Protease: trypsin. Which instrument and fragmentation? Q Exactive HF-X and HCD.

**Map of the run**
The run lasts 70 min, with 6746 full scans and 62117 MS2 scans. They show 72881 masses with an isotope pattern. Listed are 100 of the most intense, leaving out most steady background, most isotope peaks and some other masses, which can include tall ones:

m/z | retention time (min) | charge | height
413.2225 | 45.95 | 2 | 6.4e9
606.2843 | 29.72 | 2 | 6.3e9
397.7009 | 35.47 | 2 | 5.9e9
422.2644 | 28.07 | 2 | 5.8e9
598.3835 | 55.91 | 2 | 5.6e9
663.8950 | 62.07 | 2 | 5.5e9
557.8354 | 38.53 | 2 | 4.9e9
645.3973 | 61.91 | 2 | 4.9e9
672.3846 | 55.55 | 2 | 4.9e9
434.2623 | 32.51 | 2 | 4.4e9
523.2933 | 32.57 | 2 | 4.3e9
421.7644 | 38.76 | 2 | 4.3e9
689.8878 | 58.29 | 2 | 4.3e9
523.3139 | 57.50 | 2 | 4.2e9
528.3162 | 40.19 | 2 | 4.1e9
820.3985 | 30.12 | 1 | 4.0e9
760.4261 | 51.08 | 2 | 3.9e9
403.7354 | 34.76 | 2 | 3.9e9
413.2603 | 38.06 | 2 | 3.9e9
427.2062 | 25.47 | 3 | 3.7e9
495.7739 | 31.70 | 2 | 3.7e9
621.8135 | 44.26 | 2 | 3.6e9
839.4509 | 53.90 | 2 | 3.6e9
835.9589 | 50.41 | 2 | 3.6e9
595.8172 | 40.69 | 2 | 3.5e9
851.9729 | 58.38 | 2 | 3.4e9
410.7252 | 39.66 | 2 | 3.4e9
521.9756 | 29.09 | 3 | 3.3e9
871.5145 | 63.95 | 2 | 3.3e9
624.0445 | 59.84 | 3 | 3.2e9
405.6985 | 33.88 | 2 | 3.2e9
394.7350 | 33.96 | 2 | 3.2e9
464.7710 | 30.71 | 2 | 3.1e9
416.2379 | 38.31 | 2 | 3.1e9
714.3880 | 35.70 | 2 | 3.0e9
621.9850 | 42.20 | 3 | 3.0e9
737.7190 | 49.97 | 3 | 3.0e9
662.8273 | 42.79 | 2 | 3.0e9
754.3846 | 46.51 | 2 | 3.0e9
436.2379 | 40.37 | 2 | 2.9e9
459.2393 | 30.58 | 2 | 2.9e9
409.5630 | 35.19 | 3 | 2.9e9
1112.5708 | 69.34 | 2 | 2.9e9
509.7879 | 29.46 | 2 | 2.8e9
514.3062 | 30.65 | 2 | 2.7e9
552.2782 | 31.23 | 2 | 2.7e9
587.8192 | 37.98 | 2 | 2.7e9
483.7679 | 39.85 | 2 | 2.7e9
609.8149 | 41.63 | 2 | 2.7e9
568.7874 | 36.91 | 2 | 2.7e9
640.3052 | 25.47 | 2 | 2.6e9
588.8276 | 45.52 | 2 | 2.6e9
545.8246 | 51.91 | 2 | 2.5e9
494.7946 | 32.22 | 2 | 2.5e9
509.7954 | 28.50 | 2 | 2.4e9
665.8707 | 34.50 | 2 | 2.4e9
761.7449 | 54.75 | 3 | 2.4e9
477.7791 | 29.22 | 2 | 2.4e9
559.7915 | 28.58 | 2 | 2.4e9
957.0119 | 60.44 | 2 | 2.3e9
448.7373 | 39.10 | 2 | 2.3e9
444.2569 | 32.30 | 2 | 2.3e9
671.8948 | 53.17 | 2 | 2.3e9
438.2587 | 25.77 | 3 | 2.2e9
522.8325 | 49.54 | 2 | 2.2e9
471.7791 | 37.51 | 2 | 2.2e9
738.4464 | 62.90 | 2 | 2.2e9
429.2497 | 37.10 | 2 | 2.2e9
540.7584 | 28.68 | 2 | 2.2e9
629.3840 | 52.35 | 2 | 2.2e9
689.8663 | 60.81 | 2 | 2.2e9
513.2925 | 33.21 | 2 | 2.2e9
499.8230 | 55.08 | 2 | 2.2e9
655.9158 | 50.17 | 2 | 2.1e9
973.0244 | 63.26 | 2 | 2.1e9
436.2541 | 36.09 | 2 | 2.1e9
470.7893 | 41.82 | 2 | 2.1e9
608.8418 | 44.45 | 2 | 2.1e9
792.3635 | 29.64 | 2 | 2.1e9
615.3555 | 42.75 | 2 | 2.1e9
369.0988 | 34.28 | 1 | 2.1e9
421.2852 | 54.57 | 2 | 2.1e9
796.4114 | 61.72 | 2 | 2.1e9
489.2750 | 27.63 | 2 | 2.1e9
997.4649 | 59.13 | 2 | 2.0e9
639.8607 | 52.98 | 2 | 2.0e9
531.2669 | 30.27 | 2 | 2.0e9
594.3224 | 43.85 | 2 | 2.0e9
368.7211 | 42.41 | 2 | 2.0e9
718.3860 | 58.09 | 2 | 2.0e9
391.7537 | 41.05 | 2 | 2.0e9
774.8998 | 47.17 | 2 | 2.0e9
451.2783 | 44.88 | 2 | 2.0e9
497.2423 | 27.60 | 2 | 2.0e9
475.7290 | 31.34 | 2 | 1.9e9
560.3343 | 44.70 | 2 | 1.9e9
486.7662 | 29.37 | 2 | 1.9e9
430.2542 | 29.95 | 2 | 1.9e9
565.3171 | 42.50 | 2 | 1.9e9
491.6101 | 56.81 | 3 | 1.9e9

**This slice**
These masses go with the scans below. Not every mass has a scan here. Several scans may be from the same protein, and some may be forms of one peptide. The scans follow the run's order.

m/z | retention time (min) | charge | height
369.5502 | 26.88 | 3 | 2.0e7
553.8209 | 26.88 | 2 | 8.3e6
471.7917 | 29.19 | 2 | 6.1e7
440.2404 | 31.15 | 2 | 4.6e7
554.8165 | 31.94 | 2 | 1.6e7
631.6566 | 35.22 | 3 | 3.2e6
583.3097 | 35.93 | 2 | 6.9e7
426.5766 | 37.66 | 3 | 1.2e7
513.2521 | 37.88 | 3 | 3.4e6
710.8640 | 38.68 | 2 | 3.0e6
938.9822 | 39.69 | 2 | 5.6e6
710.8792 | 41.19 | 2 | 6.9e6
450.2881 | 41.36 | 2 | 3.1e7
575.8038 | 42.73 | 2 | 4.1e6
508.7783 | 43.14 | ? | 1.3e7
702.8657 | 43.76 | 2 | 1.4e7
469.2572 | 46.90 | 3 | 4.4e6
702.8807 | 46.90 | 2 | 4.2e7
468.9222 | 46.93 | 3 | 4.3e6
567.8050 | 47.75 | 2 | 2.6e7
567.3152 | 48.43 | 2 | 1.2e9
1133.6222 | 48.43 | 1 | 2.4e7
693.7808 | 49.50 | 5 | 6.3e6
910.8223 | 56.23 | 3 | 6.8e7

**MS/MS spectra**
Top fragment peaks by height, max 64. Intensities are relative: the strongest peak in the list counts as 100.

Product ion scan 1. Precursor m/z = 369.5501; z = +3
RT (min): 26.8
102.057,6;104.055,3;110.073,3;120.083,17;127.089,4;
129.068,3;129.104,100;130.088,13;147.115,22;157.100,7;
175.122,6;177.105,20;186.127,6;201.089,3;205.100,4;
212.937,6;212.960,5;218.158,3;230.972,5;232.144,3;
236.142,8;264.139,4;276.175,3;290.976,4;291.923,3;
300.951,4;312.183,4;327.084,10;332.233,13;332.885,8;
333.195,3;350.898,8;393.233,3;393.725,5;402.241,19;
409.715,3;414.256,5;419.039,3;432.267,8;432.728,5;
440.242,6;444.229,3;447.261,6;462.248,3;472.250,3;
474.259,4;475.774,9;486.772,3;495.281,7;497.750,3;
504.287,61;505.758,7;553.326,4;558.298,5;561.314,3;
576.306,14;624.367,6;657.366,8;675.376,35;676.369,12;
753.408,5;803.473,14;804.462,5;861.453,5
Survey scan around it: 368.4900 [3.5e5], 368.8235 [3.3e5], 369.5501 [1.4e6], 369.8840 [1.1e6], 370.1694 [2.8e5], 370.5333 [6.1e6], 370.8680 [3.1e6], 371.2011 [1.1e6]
Proposed peptides:
1. VGFKVEDGKK (prob. 99%)
From: Large ribosomal subunit protein uL24 (rplX, A0A2R7ZTV3)
Marked peaks: 129.10 a2, 504.29 y9(2+), 675.38 y6, 147.12 y1, 177.11 internal GF-CO, 402.24 y7(2+), 120.08 Imm-F, 576.31 y5, 803.47 y7, 332.23 y3, 130.09 y1-NH3, 475.77 y8(2+), 432.27 b4, 657.37 y6-H2O, 157.10 b2, 495.28 y9-H2O(2+), 186.13 internal GK, 447.26 y4, 102.06 Imm-E, 393.73 y7-NH3(2+), 558.30 y5-H2O, 414.26 b4-H2O, 205.10 internal GF, 276.18 a3, 393.23 y7-H2O(2+), 333.20 internal GFK, 472.25 b9-NH3(2+)
Further peaks fit a co-eluting peptide: VGAEEAIQHR (3+, m/z 370.53): 175.12 y1, 312.18 y2, 440.24 y3, 553.33 y4, 624.37 y5, 753.41 y6

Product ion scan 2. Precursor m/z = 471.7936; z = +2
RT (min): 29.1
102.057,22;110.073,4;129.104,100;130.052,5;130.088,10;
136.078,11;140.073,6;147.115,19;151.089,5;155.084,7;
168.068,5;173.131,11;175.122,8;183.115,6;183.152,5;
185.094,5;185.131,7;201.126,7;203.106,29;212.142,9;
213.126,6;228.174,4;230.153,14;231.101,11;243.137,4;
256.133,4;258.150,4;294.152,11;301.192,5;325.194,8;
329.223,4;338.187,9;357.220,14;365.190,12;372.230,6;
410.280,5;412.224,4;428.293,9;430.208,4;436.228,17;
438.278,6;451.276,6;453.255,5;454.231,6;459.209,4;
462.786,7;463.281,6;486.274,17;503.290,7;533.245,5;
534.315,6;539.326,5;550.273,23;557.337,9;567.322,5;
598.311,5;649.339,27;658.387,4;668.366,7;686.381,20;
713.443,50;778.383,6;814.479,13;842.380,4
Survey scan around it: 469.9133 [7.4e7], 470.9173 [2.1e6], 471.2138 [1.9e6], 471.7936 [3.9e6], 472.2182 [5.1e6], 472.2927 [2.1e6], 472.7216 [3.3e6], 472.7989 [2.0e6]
Proposed peptides:
1. KTPINIEK (prob. 98%)
From: Polyisoprenyl-teichoic acid--peptidoglycan teichoic acid transferase TagU (tagU, A0A7Z8D0E8)
Marked peaks: 129.10 y1-H2O, 102.06 Imm-E, 147.12 y1, 230.15 b2, 357.22 y6(2+), 814.48 y7, 130.09 y1-NH3, 212.14 b2-H2O, 503.29 y4, 462.79 parent-H2O(2+), 213.13 b2-NH3, 463.28 parent-NH3(2+), 258.15 y2-H2O

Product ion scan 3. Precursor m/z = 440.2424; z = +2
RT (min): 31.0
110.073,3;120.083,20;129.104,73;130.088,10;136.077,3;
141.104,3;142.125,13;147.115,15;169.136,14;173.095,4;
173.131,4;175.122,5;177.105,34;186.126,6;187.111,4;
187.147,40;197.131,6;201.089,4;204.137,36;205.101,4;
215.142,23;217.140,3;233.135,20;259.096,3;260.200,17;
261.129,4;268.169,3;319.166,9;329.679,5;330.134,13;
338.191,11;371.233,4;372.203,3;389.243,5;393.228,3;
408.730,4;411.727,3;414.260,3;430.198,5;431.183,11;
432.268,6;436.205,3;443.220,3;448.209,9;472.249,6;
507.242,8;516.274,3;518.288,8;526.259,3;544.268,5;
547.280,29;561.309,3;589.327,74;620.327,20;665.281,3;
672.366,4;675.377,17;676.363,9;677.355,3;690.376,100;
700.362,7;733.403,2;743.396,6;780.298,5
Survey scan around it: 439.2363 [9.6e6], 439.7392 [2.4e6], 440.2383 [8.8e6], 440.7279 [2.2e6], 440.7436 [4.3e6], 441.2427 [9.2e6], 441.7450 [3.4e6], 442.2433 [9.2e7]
Proposed peptides:
1. GFKVEDGK (prob. 90%)
From: Large ribosomal subunit protein uL24 (rplX, A0A2R7ZTV3)
Marked peaks: 129.10 y1-H2O, 204.14 y2, 177.11 a2, 547.28 y5, 120.08 Imm-F, 675.38 y6, 147.12 y1, 338.19 y6(2+), 431.18 y4-NH3, 130.09 y1-NH3, 448.21 y4, 319.17 y3, 432.27 b4, 472.25 internal KVED, 186.13 y2-H2O, 329.68 y6-NH3(2+), 430.20 y4-H2O, 187.11 y2-NH3, 205.10 b2, 414.26 b4-H2O, 411.73 y7(2+), 561.31 b5

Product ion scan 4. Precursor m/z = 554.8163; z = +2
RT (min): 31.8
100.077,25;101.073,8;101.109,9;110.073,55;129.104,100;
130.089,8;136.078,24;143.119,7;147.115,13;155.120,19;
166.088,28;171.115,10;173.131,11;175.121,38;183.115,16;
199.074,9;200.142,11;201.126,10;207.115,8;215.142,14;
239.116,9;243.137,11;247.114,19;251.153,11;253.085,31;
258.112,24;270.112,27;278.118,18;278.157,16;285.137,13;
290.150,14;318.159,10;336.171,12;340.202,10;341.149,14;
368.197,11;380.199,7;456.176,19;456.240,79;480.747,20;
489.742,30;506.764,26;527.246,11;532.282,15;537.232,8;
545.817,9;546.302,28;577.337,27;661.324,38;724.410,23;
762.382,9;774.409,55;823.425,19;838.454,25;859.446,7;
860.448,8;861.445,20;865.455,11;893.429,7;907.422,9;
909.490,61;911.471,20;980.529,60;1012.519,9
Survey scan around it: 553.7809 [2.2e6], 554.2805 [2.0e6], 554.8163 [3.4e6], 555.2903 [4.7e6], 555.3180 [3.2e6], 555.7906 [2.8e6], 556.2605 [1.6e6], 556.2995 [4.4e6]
Proposed peptides:
1. KAANFSTLTR (prob. 99%)
From: Polyisoprenyl-teichoic acid--peptidoglycan teichoic acid transferase TagU (tagU, A0A7Z8D0E8)
Marked peaks: 909.49 y8, 980.53 y9, 175.12 y1, 546.30 parent-NH3(2+), 577.34 y5, 838.45 y7, 724.41 y6, 183.12 b2-NH3, 368.20 b4-NH3, 200.14 b2, 101.11 a1

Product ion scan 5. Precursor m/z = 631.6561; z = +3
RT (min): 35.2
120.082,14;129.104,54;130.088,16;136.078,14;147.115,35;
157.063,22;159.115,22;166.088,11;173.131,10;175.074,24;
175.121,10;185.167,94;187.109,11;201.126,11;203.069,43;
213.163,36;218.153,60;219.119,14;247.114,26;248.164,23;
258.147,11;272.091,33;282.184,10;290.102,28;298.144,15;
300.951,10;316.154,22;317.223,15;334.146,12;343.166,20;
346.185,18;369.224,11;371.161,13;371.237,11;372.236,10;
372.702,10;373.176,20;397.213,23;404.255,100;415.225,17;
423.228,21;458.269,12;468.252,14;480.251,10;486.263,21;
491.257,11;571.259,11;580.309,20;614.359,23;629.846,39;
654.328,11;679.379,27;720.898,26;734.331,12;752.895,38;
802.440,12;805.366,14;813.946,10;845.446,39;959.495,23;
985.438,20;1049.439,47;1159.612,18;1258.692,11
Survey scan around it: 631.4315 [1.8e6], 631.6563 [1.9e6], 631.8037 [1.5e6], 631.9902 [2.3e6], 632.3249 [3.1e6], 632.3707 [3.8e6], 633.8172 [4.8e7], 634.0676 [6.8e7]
Proposed peptides:
1. SDSVM(ox)VVTVNPEKNETK (prob. 99%)
From: Polyisoprenyl-teichoic acid--peptidoglycan teichoic acid transferase TagU (tagU, A0A7Z8D0E8)
Marked peaks: 129.10 y1-H2O, 203.07 b2, 845.45 y7, 629.85 y11(2+), 752.90 y13(2+), 147.12 y1, 272.09 b3-H2O, 290.10 b3, 679.38 y12(2+), 720.90 y13-CH4SO(2+), 175.07 a2, 959.50 y8, 248.16 y2, 423.23 y7(2+), 580.31 y10(2+), 346.19 internal VM(ox)V, 1159.61 y10, 130.09 y1-NH3, 371.16 b4-H2O, 802.44 y14(2+), 334.15 internal SVM(ox), 491.26 y4, 1258.69 y11, 480.25 y8(2+)
Further peaks fit a co-eluting peptide: LVDEAYNYM(ox)K (2+, m/z 631.30): 213.16 b2, 571.26 y4, 734.33 y5, 805.37 y6, 1049.44 y8

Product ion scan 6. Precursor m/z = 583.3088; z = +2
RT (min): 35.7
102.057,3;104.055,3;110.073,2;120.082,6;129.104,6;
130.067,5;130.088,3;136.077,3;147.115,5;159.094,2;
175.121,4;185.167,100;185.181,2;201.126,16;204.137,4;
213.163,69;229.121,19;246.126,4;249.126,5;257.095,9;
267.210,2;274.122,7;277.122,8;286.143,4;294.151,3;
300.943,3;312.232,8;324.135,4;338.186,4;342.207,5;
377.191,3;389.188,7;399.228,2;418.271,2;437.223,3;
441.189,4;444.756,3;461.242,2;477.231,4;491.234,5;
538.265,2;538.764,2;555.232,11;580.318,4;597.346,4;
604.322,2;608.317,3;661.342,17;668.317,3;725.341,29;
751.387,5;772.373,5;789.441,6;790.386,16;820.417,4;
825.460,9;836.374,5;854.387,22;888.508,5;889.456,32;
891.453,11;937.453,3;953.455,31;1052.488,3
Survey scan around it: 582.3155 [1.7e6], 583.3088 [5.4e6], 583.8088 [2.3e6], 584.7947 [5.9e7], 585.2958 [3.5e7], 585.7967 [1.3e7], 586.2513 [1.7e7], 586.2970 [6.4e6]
Proposed peptides:
1. VIVEGINM(ox)M(ox)K (prob. 99%)
From: Large ribosomal subunit protein uL24 (rplX, A0A2R7ZTV3)
Marked peaks: 185.17 a2, 213.16 b2, 889.46 y8-CH4SO, 953.46 y8, 725.34 y6, 854.39 y7, 229.12 internal VE, 661.34 y6-CH4SO, 790.39 y7-CH4SO, 201.13 internal VE-CO, 555.23 y4, 312.23 b3, 277.12 y2-NH3, 129.10 y1-H2O, 491.23 y4-CH4SO, 836.37 y7-H2O, 147.12 y1, 342.21 internal IVE, 286.14 internal VEG, 477.23 y8(2+), 441.19 y3, 102.06 Imm-E, 294.15 y2, 130.09 y1-NH3, 377.19 y3-CH4SO, 668.32 y5, 104.06 Imm-M, 399.23 internal IVEG, 604.32 y5-CH4SO

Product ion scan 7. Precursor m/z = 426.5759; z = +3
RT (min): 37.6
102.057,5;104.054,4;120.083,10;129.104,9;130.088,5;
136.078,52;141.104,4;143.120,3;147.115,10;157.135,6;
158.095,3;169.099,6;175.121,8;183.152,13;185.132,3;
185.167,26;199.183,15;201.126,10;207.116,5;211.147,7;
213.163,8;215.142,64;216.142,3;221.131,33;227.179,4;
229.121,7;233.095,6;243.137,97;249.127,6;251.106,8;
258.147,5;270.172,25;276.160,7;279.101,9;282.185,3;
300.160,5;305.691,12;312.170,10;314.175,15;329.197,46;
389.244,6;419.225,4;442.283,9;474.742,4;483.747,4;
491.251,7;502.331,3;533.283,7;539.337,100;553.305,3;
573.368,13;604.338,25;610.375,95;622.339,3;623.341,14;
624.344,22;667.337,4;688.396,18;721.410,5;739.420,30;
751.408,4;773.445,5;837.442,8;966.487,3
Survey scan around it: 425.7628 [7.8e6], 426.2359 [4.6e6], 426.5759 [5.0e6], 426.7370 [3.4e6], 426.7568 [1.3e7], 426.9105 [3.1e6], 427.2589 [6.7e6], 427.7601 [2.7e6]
Against scan 6, the neutral mass is about 112.10 Da heavier. Shared peaks include that scan's b2 and y1. Moved by the same mass, divided by the ion's charge: that scan's y4 to 667.34 (y5 here), y6 to 837.44 (y7 here), y7 to 966.49 (y8 here), y8(2+) to 533.28 (y9(2+) here).
Proposed peptides:
1. VIVEGINM(ox)MKK (prob. 50%)
2. VIVEGINMM(ox)KK (prob. 40%)
From: Large ribosomal subunit protein uL24 (rplX, A0A2R7ZTV3)
Marked peaks (top candidate): 185.17 a2, 147.12 y1, 129.10 y1-H2O, 213.16 b2, 837.44 y7, 533.28 y9(2+), 102.06 Imm-E, 773.45 y7-CH4SO, 130.09 y1-NH3, 474.74 y8-H2O(2+), 483.75 y8(2+), 104.05 Imm-M, 667.34 y5, 419.23 y7(2+), 966.49 y8
Further peaks fit a co-eluting peptide: IEAPIPGR (2+, m/z 426.76): 175.12 y1, 243.14 b2, 314.18 b3, 329.20 y3, 442.28 y4, 539.34 y5, 610.38 y6, 739.42 y7

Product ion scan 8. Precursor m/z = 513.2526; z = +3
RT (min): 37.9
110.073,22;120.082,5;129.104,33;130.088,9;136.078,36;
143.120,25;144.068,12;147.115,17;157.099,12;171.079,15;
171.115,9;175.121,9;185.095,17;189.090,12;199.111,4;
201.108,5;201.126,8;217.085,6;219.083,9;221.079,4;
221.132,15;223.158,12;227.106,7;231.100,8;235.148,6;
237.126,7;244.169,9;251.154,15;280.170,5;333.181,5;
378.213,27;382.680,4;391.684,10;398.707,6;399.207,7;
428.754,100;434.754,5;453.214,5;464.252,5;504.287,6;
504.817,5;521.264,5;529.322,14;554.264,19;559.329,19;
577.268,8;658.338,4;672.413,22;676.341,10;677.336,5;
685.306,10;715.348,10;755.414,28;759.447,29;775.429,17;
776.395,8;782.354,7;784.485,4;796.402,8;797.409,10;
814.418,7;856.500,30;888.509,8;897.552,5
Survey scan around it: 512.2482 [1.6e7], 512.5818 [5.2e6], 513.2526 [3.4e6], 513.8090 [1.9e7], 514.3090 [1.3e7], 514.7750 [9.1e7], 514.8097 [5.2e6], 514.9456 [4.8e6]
Proposed peptides:
1. DTYTEIVGHGTTDK as its M+1 isotope (prob. 90%)
From: Polyisoprenyl-teichoic acid--peptidoglycan teichoic acid transferase TagU (tagU, A0A7Z8D0E8)
Marked peaks: 136.08 Imm-Y, 129.10 y1-H2O, 110.07 Imm-H, 147.12 y1, 189.09 a2, 797.41 y8-H2O isotope, 715.35 y7, 130.09 y1-NH3, 796.40 y8-H2O, 399.21 y8-H2O(2+) isotope, 814.42 y8, 398.71 y8-H2O(2+), 217.09 b2, 464.25 y9(2+), 521.26 y5

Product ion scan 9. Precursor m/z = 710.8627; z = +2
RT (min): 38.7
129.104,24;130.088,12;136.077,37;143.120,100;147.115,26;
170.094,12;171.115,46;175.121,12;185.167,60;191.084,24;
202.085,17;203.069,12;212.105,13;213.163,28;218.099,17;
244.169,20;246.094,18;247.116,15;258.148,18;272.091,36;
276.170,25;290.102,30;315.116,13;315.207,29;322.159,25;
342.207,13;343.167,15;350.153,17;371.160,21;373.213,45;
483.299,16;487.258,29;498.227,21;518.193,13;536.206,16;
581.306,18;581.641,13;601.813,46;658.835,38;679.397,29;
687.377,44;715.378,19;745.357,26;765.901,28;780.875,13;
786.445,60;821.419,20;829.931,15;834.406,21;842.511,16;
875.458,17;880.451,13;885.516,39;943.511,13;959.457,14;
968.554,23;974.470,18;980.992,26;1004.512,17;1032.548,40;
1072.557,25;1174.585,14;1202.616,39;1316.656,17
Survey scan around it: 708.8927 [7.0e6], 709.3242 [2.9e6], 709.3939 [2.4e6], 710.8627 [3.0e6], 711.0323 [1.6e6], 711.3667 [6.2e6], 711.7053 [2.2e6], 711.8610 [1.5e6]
Compared with scan 5, this peptide measures about 472.24 Da lighter. Shared peaks include scan 5's b2, b3 and y1. Moved by the same mass: that scan's y7 to 373.21 (y3 here), y8 to 487.26 (y4 here), y10 to 687.38 (y6 here), y11 to 786.45 (y7 here).
Proposed peptides:
1. SDSVM(ox)VVTVNPEK (prob. 99%)
From: Polyisoprenyl-teichoic acid--peptidoglycan teichoic acid transferase TagU (tagU, A0A7Z8D0E8)
Marked peaks: 786.45 y7, 373.21 y3, 687.38 y6, 1032.55 y9, 885.52 y8, 658.84 y12-NH3(2+), 272.09 b3-H2O, 290.10 b3, 487.26 y4, 147.12 y1, 129.10 y1-H2O, 968.55 y9-CH4SO, 371.16 b4-H2O, 258.15 y2-H2O, 1316.66 y12-NH3, 536.21 b5, 518.19 b5-H2O, 203.07 b2, 130.09 y1-NH3

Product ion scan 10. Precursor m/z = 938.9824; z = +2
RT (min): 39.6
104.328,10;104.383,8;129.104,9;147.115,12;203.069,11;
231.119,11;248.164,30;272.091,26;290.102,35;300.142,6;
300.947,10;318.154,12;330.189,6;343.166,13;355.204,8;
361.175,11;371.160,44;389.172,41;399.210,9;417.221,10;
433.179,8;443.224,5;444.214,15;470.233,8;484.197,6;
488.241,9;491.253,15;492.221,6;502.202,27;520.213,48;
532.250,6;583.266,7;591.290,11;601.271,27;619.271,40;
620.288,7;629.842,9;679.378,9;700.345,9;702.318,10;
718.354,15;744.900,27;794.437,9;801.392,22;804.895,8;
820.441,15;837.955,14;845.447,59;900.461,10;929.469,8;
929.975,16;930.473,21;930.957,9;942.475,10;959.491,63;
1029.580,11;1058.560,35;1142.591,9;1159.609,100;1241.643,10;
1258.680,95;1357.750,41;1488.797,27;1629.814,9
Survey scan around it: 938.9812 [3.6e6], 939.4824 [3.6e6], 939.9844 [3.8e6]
Compared with scan 5, this peptide measures about 16.00 Da lighter. The peaks in common include that scan's y2, y4, y7, y8, y10, y11, y11(2+) and y12(2+). Moved by the same mass, divided by the ion's charge: scan 5's y13(2+) to 744.90, y14(2+) to 794.44.
Proposed peptides:
1. SDSVMVVTVNPEKNETK (prob. 99%)
From: Polyisoprenyl-teichoic acid--peptidoglycan teichoic acid transferase TagU (tagU, A0A7Z8D0E8)
Marked peaks: 1159.61 y10, 1258.68 y11, 959.49 y8, 845.45 y7, 520.21 b5, 371.16 b4-H2O, 389.17 b4, 1357.75 y12, 290.10 b3, 1058.56 y9, 248.16 y2, 502.20 b5-H2O, 1488.80 y13, 601.27 b6-H2O, 744.90 y13(2+), 272.09 b3-H2O, 801.39 b8-H2O, 930.47 parent-NH3(2+), 929.98 parent-H2O(2+), 491.25 y4, 718.35 b7, 837.96 y15(2+), 318.15 internal SVM, 147.12 y1, 361.18 a4, 231.12 internal VM, 203.07 b2, 900.46 b9-H2O, 1241.64 y11-NH3, 417.22 internal SVMV, 629.84 y11(2+), 794.44 y14(2+), 129.10 y1-H2O, 679.38 y12(2+), 1142.59 y10-NH3, 1629.81 b15, 700.35 b7-H2O, 355.20 internal PEK, 433.18 internal DSVM, 492.22 a5, 330.19 internal VMV, 300.14 internal SVM-H2O

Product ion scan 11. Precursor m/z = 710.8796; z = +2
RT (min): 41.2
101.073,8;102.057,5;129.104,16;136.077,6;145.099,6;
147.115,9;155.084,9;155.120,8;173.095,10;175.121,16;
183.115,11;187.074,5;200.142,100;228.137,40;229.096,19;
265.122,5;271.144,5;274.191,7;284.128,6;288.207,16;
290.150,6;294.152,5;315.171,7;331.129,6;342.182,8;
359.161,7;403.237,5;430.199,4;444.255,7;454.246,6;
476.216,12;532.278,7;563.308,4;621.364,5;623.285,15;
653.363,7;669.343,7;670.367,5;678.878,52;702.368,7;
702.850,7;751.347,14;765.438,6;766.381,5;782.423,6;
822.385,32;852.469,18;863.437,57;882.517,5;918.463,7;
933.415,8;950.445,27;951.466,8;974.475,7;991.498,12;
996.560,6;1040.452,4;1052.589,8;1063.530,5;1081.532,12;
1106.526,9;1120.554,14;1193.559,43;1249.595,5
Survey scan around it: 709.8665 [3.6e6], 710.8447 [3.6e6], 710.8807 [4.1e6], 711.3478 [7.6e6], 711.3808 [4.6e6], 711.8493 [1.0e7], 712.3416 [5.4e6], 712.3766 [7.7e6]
Proposed peptides:
1. DRVIVEGINMM(ox)K (prob. 80%)
2. DRVIVEGINM(ox)MK (prob. 10%)
From: Large ribosomal subunit protein uL24 (rplX, A0A2R7ZTV3)
Marked peaks (top candidate): 678.88 parent-CH4SO(2+), 129.10 y1-H2O, 147.12 y1, 702.37 parent-NH3(2+), 653.36 y11(2+), 996.56 b9, 621.36 y11-CH4SO(2+), 102.06 Imm-E, 882.52 b8, 294.15 y2
Further peaks fit a co-eluting peptide: NISDQPSFEEVR (2+, m/z 710.85): 175.12 y1, 228.14 b2, 274.19 y2, 315.17 b3, 403.24 y3, 430.20 b4, 532.28 y4, 766.38 y6, 863.44 y7, 991.50 y8, 1106.53 y9, 1193.56 y10

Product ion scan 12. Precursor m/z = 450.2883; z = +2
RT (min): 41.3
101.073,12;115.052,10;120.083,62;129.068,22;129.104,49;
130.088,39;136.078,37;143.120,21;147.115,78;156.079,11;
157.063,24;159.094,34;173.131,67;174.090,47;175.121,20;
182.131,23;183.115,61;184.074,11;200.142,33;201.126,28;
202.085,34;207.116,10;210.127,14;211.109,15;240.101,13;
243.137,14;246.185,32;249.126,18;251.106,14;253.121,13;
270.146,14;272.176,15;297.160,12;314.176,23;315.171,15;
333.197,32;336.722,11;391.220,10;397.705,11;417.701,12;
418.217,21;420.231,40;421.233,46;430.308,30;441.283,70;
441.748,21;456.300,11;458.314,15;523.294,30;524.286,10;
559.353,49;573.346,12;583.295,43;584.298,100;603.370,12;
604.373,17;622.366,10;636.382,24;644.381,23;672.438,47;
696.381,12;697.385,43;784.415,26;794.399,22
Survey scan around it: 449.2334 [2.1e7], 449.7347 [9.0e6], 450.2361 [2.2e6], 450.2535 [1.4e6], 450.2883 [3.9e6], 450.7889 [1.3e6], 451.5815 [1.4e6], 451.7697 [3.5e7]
Proposed peptides:
1. QVIEAIVK (prob. 99%)
From: Polyisoprenyl-teichoic acid--peptidoglycan teichoic acid transferase TagU (tagU, A0A7Z8D0E8)
Marked peaks: 147.12 y1, 441.28 parent-H2O(2+), 129.10 y1-H2O, 559.35 y5, 672.44 y6, 130.09 y1-NH3, 200.14 a2, 246.19 y2, 430.31 y4, 523.29 b5-H2O, 636.38 b6-H2O, 314.18 internal IEA, 211.11 b2-NH3, 210.13 b2-H2O, 101.07 a1, 336.72 y6(2+)
Further peaks fit a co-eluting peptide: NSLYSWK (2+, m/z 449.23): 202.09 b2, 315.17 b3, 333.20 y2, 420.23 y3, 583.30 y4, 696.38 y5

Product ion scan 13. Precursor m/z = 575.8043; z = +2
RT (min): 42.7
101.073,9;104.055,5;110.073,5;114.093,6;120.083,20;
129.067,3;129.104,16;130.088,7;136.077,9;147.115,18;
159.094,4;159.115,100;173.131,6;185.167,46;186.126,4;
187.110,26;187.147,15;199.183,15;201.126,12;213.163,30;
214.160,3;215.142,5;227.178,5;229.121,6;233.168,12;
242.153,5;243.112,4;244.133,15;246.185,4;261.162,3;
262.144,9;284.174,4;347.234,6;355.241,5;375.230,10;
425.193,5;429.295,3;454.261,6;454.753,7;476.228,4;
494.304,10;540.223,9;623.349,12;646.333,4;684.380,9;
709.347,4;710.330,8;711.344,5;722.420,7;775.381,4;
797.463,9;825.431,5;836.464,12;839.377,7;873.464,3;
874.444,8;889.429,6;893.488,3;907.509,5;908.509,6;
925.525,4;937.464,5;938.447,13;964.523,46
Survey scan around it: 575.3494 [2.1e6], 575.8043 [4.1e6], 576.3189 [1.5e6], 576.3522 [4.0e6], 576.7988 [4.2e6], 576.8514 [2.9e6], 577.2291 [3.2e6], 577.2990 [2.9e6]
Against scan 6, this peptide measures about 15.01 Da lighter. The peaks in common include scan 6's b2 and y1. Moved by the same mass: scan 6's y4 to 540.22, y6 to 710.33, y7 to 839.38, y8 to 938.45.
Proposed peptides:
1. VIVEGIN(deam)M(ox)MK (prob. 50%)
2. VIVEGIN(deam)MM(ox)K (prob. 45%)
From: Large ribosomal subunit protein uL24 (rplX, A0A2R7ZTV3)
Marked peaks (top candidate): 185.17 a2, 213.16 b2, 147.12 y1, 129.10 y1-H2O, 938.45 y8, 540.22 y4, 710.33 y6, 874.44 y8-CH4SO, 839.38 y7, 130.09 y1-NH3, 425.19 y3, 104.06 Imm-M, 775.38 y7-CH4SO, 646.33 y6-CH4SO

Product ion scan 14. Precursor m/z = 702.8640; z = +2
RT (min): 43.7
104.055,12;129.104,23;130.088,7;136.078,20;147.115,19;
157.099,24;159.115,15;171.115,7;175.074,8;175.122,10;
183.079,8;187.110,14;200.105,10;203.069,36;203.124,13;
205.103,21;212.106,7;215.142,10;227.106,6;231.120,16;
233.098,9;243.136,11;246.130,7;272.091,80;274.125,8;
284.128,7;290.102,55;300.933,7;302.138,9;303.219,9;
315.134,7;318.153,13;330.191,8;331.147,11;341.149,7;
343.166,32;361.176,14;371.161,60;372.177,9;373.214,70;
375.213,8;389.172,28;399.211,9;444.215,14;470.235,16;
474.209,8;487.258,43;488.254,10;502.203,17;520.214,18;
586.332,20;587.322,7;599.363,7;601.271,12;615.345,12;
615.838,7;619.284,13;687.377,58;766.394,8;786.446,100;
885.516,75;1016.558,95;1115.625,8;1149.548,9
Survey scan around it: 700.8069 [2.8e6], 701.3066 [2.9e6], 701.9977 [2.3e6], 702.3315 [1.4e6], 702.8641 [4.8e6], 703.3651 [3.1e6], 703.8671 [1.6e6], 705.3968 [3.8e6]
Compared with scan 9, the neutral mass is about 16.00 Da lighter. Recurring here: scan 9's b2, b3, y1, y3, y4, y6, y7 and y8. Shifted by that mass: scan 9's b5 to 520.21, y9 to 1016.56.
Proposed peptides:
1. SDSVMVVTVNPEK (prob. 99%)
From: Polyisoprenyl-teichoic acid--peptidoglycan teichoic acid transferase TagU (tagU, A0A7Z8D0E8)
Marked peaks: 786.45 y7, 1016.56 y9, 272.09 b3-H2O, 885.52 y8, 373.21 y3, 371.16 b4-H2O, 687.38 y6, 290.10 b3, 487.26 y4, 203.07 b2, 389.17 b4, 129.10 y1-H2O, 586.33 y5, 147.12 y1, 520.21 b5, 502.20 b5-H2O, 470.24 y4-NH3, 231.12 internal VM, 159.12 internal SV-CO, 187.11 internal SV, 361.18 a4, 203.12 internal VM-CO, 619.28 b6, 318.15 internal SVM, 601.27 b6-H2O, 104.06 Imm-M, 302.14 internal DSV, 1115.63 y10, 175.07 a2, 330.19 internal VMV, 341.15 internal NPE, 284.13 internal DSV-H2O, 130.09 y1-NH3, 212.11 internal NP, 227.11 internal PE

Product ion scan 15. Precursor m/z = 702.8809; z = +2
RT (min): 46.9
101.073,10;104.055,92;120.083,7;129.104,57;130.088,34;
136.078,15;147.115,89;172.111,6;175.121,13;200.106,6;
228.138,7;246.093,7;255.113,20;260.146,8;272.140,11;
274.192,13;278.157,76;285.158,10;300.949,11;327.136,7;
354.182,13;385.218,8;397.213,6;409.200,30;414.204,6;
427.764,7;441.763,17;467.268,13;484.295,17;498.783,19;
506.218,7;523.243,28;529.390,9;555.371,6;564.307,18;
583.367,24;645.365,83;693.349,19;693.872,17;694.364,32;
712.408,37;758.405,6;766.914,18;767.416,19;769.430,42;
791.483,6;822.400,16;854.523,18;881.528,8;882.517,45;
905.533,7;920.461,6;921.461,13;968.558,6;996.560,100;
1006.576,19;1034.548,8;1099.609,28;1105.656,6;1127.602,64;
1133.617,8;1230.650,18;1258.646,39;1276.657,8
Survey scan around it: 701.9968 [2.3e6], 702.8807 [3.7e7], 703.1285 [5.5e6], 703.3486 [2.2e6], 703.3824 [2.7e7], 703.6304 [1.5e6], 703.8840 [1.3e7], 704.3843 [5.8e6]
Proposed peptides:
1. DRVIVEGINMMK (prob. 99%)
From: Large ribosomal subunit protein uL24 (rplX, A0A2R7ZTV3)
Marked peaks: 996.56 b9, 104.06 Imm-M, 147.12 y1, 645.37 y11(2+), 278.16 y2, 1127.60 b10, 129.10 y1-H2O, 882.52 b8, 769.43 b7, 1258.65 b11, 712.41 b6, 130.09 y1-NH3, 694.36 parent-NH3(2+), 409.20 y3, 1099.61 a10, 523.24 y4, 583.37 b5, 255.11 b2-NH3, 693.35 y6, 498.78 b9(2+), 854.52 a8, 1230.65 a11, 564.31 b10(2+), 441.76 b8(2+), 484.30 b4, 693.87 parent-H2O(2+), 822.40 y7, 354.18 b3-NH3, 921.46 y8, 467.27 b4-NH3, 272.14 b2, 285.16 internal GIN, 1133.62 y10, 1034.55 y9, 385.22 b7(2+), 260.15 y2-H2O, 246.09 internal NM, 228.14 internal IN, 506.22 y4-NH3, 414.20 internal EGIN, 555.37 a5, 968.56 a9

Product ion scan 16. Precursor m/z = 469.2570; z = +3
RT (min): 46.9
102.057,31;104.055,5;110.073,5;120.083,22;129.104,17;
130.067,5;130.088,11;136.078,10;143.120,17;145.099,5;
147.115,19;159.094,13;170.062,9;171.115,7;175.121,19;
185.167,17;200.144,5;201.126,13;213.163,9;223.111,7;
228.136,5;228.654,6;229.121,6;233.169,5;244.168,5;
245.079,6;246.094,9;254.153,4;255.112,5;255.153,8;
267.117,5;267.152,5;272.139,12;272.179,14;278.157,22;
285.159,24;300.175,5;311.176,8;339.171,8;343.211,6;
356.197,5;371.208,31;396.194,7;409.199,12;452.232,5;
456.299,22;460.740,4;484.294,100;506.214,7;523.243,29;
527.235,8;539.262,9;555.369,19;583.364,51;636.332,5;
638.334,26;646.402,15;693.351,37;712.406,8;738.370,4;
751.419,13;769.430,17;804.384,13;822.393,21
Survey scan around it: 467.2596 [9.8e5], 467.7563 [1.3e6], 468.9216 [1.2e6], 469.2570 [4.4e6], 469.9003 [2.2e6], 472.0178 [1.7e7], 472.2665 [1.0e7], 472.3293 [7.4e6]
Proposed peptides:
1. DRVIVEGINMMK as its M+1 isotope (prob. 99%)
From: Large ribosomal subunit protein uL24 (rplX, A0A2R7ZTV3)
Marked peaks: 484.29 b4, 583.36 b5, 693.35 y6, 371.21 b3, 102.06 Imm-E, 523.24 y4, 285.16 internal GIN, 456.30 a4, 278.16 y2, 822.39 y7, 147.12 y1, 555.37 a5, 143.12 internal GI-CO, 129.10 y1-H2O, 769.43 b7, 185.17 internal VI-CO, 751.42 b7-H2O, 804.38 y7-H2O, 201.13 internal VE-CO, 409.20 y3, 272.14 b2, 130.09 y1-NH3, 246.09 internal NM, 213.16 internal VI, 712.41 b6, 506.21 y4-NH3, 171.12 internal GI, 229.12 internal VE, 343.21 a3, 104.06 Imm-M, 452.23 y8-H2O(2+), 200.14 internal IN-CO, 636.33 y5, 255.11 b2-NH3, 228.14 internal IN

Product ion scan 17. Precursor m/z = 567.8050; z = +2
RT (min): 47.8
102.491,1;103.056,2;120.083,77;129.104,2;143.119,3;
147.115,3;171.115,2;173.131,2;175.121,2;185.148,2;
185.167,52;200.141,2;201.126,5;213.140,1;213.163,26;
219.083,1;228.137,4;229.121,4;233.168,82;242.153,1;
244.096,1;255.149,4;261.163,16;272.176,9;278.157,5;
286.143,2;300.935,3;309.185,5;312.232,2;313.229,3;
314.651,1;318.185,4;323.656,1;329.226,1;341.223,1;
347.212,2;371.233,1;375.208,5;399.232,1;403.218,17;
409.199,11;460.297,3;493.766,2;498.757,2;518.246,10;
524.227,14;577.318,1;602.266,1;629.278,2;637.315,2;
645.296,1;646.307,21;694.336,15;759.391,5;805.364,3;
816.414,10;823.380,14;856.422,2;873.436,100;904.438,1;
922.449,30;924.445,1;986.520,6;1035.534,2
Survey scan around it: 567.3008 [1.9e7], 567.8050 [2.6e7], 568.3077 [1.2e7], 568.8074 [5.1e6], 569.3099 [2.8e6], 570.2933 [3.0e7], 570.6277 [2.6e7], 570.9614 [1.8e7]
Relative to scan 6, the neutral mass is about 31.01 Da lighter. Shared peaks include scan 6's b2, b3 and y1. Shifted by that mass: that scan's y4 to 524.23, y5 to 637.32, y6 to 694.34, y7 to 823.38, y8 to 922.45.
Proposed peptides:
1. VIVEGIN(deam)MMK (prob. 99%)
From: Large ribosomal subunit protein uL24 (rplX, A0A2R7ZTV3)
Marked peaks: 185.17 a2, 922.45 y8, 213.16 b2, 694.34 y6, 823.38 y7, 524.23 y4, 409.20 y3, 278.16 y2, 805.36 y7-H2O, 147.12 y1, 312.23 b3, 286.14 internal VEG, 129.10 y1-H2O, 1035.53 y9, 637.32 y5, 904.44 y8-H2O, 399.23 internal IVEG
Further peaks fit a co-eluting peptide: FLGGIQDMPR (2+, m/z 567.29): 175.12 y1, 261.16 b2, 272.18 y2, 318.19 b3, 375.21 b4, 403.22 y3, 518.25 y4, 646.31 y5, 759.39 y6, 816.41 y7, 873.44 y8, 986.52 y9

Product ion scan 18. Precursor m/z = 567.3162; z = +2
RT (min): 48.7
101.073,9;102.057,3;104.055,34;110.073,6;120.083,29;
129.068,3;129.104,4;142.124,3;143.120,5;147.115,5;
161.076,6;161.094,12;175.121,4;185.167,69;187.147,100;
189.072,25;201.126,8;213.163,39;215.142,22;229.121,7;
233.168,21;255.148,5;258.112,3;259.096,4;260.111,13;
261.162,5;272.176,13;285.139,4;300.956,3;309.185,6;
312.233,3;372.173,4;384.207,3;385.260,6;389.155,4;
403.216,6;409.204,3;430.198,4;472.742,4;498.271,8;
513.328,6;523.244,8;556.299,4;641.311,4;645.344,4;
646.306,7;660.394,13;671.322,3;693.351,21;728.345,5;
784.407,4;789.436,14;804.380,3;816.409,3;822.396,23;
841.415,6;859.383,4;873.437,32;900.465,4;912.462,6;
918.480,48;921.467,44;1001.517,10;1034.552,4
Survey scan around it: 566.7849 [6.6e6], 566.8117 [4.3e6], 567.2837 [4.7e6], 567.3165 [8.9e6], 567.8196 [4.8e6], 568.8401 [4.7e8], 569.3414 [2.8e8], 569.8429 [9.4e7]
Compared with scan 17, this peptide measures about 0.98 Da lighter. Recurring here: scan 17's b2, b3, y1 and y3. Shifted by that mass: that scan's y4 to 523.24, y6 to 693.35, y7 to 822.40, y8 to 921.47, y9 to 1034.55.
Proposed peptides:
1. VIVEGINMMK (prob. 99%)
From: Large ribosomal subunit protein uL24 (rplX, A0A2R7ZTV3)
Marked peaks: 185.17 a2, 921.47 y8, 213.16 b2, 104.06 Imm-M, 822.40 y7, 693.35 y6, 523.24 y4, 147.12 y1, 129.10 y1-H2O, 1034.55 y9, 409.20 y3, 102.06 Imm-E, 312.23 b3, 804.38 y7-H2O
Further peaks fit a co-eluting peptide: FLGGIQDMPR (2+, m/z 567.30): 175.12 y1, 261.16 b2, 272.18 y2, 403.22 y3, 646.31 y5, 816.41 y7, 873.44 y8

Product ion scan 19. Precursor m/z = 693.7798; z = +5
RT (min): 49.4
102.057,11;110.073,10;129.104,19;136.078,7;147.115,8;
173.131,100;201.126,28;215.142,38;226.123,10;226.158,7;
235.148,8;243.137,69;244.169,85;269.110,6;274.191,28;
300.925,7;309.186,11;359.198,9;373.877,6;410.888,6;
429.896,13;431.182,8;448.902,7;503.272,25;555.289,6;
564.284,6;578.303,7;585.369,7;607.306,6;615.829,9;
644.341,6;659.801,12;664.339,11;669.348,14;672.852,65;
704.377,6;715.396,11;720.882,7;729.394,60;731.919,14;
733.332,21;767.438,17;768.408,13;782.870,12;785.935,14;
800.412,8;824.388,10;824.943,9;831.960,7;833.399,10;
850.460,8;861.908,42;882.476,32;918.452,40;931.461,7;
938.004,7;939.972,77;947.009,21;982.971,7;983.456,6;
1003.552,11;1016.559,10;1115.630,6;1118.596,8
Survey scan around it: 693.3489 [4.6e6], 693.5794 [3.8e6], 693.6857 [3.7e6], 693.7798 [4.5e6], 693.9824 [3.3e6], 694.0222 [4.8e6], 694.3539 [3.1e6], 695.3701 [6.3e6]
Proposed peptides:
1. KHQKPNSANPQGGILETEAPIHVSNVMLIDPK as its M+2 isotope (prob. 99%)
From: Large ribosomal subunit protein uL24 (rplX, A0A2R7ZTV3)
Marked peaks: 244.17 y2, 243.14 internal LE, 672.85 b13(2+), 729.39 b14(2+), 215.14 internal LE-CO, 882.48 y16(2+), 503.27 b9(2+), 947.01 y17(2+), 129.10 y1-H2O, 767.44 y14(2+), 731.92 y13(2+), 785.94 b15(2+), 429.90 b12(3+), 664.34 b13-NH3(2+), 102.06 Imm-E, 1003.55 y18(2+), 110.07 Imm-H, 1016.56 y9, 226.12 internal PQ, 615.83 b11(2+), 359.20 y3, 147.12 y1, 850.46 b16(2+), 431.18 internal ETEA, 720.88 b14-NH3(2+), 585.37 y5, 831.96 y15(2+), 226.16 y2-H2O, 938.00 y17-H2O(2+), 448.90 b13(3+), 1115.63 y10, 410.89 b11(3+), 644.34 b12(2+)

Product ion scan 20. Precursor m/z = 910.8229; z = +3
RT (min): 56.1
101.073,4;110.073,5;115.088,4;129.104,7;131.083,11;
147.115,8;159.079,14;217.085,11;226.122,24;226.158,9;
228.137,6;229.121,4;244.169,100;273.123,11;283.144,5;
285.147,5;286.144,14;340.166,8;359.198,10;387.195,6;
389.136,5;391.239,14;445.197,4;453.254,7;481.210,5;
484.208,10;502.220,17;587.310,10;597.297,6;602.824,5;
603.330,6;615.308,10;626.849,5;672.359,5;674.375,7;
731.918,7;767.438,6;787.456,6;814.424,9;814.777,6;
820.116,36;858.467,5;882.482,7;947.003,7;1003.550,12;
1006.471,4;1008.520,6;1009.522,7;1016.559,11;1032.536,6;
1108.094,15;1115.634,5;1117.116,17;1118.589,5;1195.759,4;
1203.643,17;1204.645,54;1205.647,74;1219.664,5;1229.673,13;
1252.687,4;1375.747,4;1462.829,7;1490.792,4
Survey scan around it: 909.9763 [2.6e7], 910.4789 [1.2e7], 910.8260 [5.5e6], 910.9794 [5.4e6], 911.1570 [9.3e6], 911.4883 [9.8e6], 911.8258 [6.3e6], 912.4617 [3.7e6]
Proposed peptides:
1. SANPQGGILETEAPIHVSNVMLIDPK (prob. 99%)
From: Large ribosomal subunit protein uL24 (rplX, A0A2R7ZTV3)
Marked peaks: 244.17 y2, 820.12 y23(3+), 1117.12 y21(2+), 159.08 b2, 1229.67 y23(2+), 1003.55 y18(2+), 131.08 a2, 273.12 b3, 1016.56 y9, 359.20 y3, 226.16 y2-H2O, 147.12 y1, 340.17 internal NPQ, 731.92 y13(2+), 129.10 y1-H2O, 882.48 y16(2+), 453.25 internal PQGGI, 1462.83 y13, 947.00 y17(2+), 228.14 internal GGI, 767.44 y14(2+), 283.14 internal ANP, 1115.63 y10, 481.21 b5-NH3, 110.07 Imm-H, 626.85 y11(2+), 101.07 Imm-Q, 1252.69 y11

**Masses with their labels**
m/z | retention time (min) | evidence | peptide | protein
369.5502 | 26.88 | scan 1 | VGFKVEDGKK | rplX
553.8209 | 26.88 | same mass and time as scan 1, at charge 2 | VGFKVEDGKK | rplX
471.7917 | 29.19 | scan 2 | KTPINIEK | tagU
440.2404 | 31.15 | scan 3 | GFKVEDGK | rplX
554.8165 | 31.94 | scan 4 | KAANFSTLTR | tagU
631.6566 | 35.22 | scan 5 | SDSVM(ox)VVTVNPEKNETK | tagU
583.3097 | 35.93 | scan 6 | VIVEGINM(ox)M(ox)K | rplX
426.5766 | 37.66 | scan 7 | VIVEGINM(ox)MKK (site uncertain) | rplX
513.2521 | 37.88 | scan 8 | DTYTEIVGHGTTDK as its M+1 isotope | tagU
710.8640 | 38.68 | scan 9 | SDSVM(ox)VVTVNPEK | tagU
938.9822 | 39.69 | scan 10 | SDSVMVVTVNPEKNETK | tagU
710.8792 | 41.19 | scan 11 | DRVIVEGINMM(ox)K (site uncertain) | rplX
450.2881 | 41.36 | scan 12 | QVIEAIVK | tagU
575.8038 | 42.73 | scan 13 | VIVEGIN(deam)M(ox)MK (site uncertain) | rplX
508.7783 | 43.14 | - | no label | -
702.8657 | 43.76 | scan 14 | SDSVMVVTVNPEK | tagU
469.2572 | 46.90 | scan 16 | DRVIVEGINMMK as its M+1 isotope | rplX
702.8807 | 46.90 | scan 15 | DRVIVEGINMMK | rplX
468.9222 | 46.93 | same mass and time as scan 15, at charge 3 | DRVIVEGINMMK | rplX
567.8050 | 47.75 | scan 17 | VIVEGIN(deam)MMK | rplX
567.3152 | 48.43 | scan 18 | VIVEGINMMK | rplX
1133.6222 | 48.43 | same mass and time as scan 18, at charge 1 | VIVEGINMMK | rplX
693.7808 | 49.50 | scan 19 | KHQKPNSANPQGGILETEAPIHVSNVMLIDPK as its M+2 isotope | rplX
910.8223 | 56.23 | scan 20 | SANPQGGILETEAPIHVSNVMLIDPK | rplX

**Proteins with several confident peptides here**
- Scans 1, 3, 6, 7, 11, 13, 15, 16, 17, 18, 19 and 20: 7 peptides of Large ribosomal subunit protein uL24 (rplX, A0A2R7ZTV3). These scans cover residues 31-74 and 81-90 of its 103 residues.
- Scans 2, 4, 5, 8, 9, 10, 12 and 14: 6 peptides of Polyisoprenyl-teichoic acid--peptidoglycan teichoic acid transferase TagU (tagU, A0A7Z8D0E8). These scans cover residues 48-55, 79-95, 102-115 and 211-228 of its 301 residues.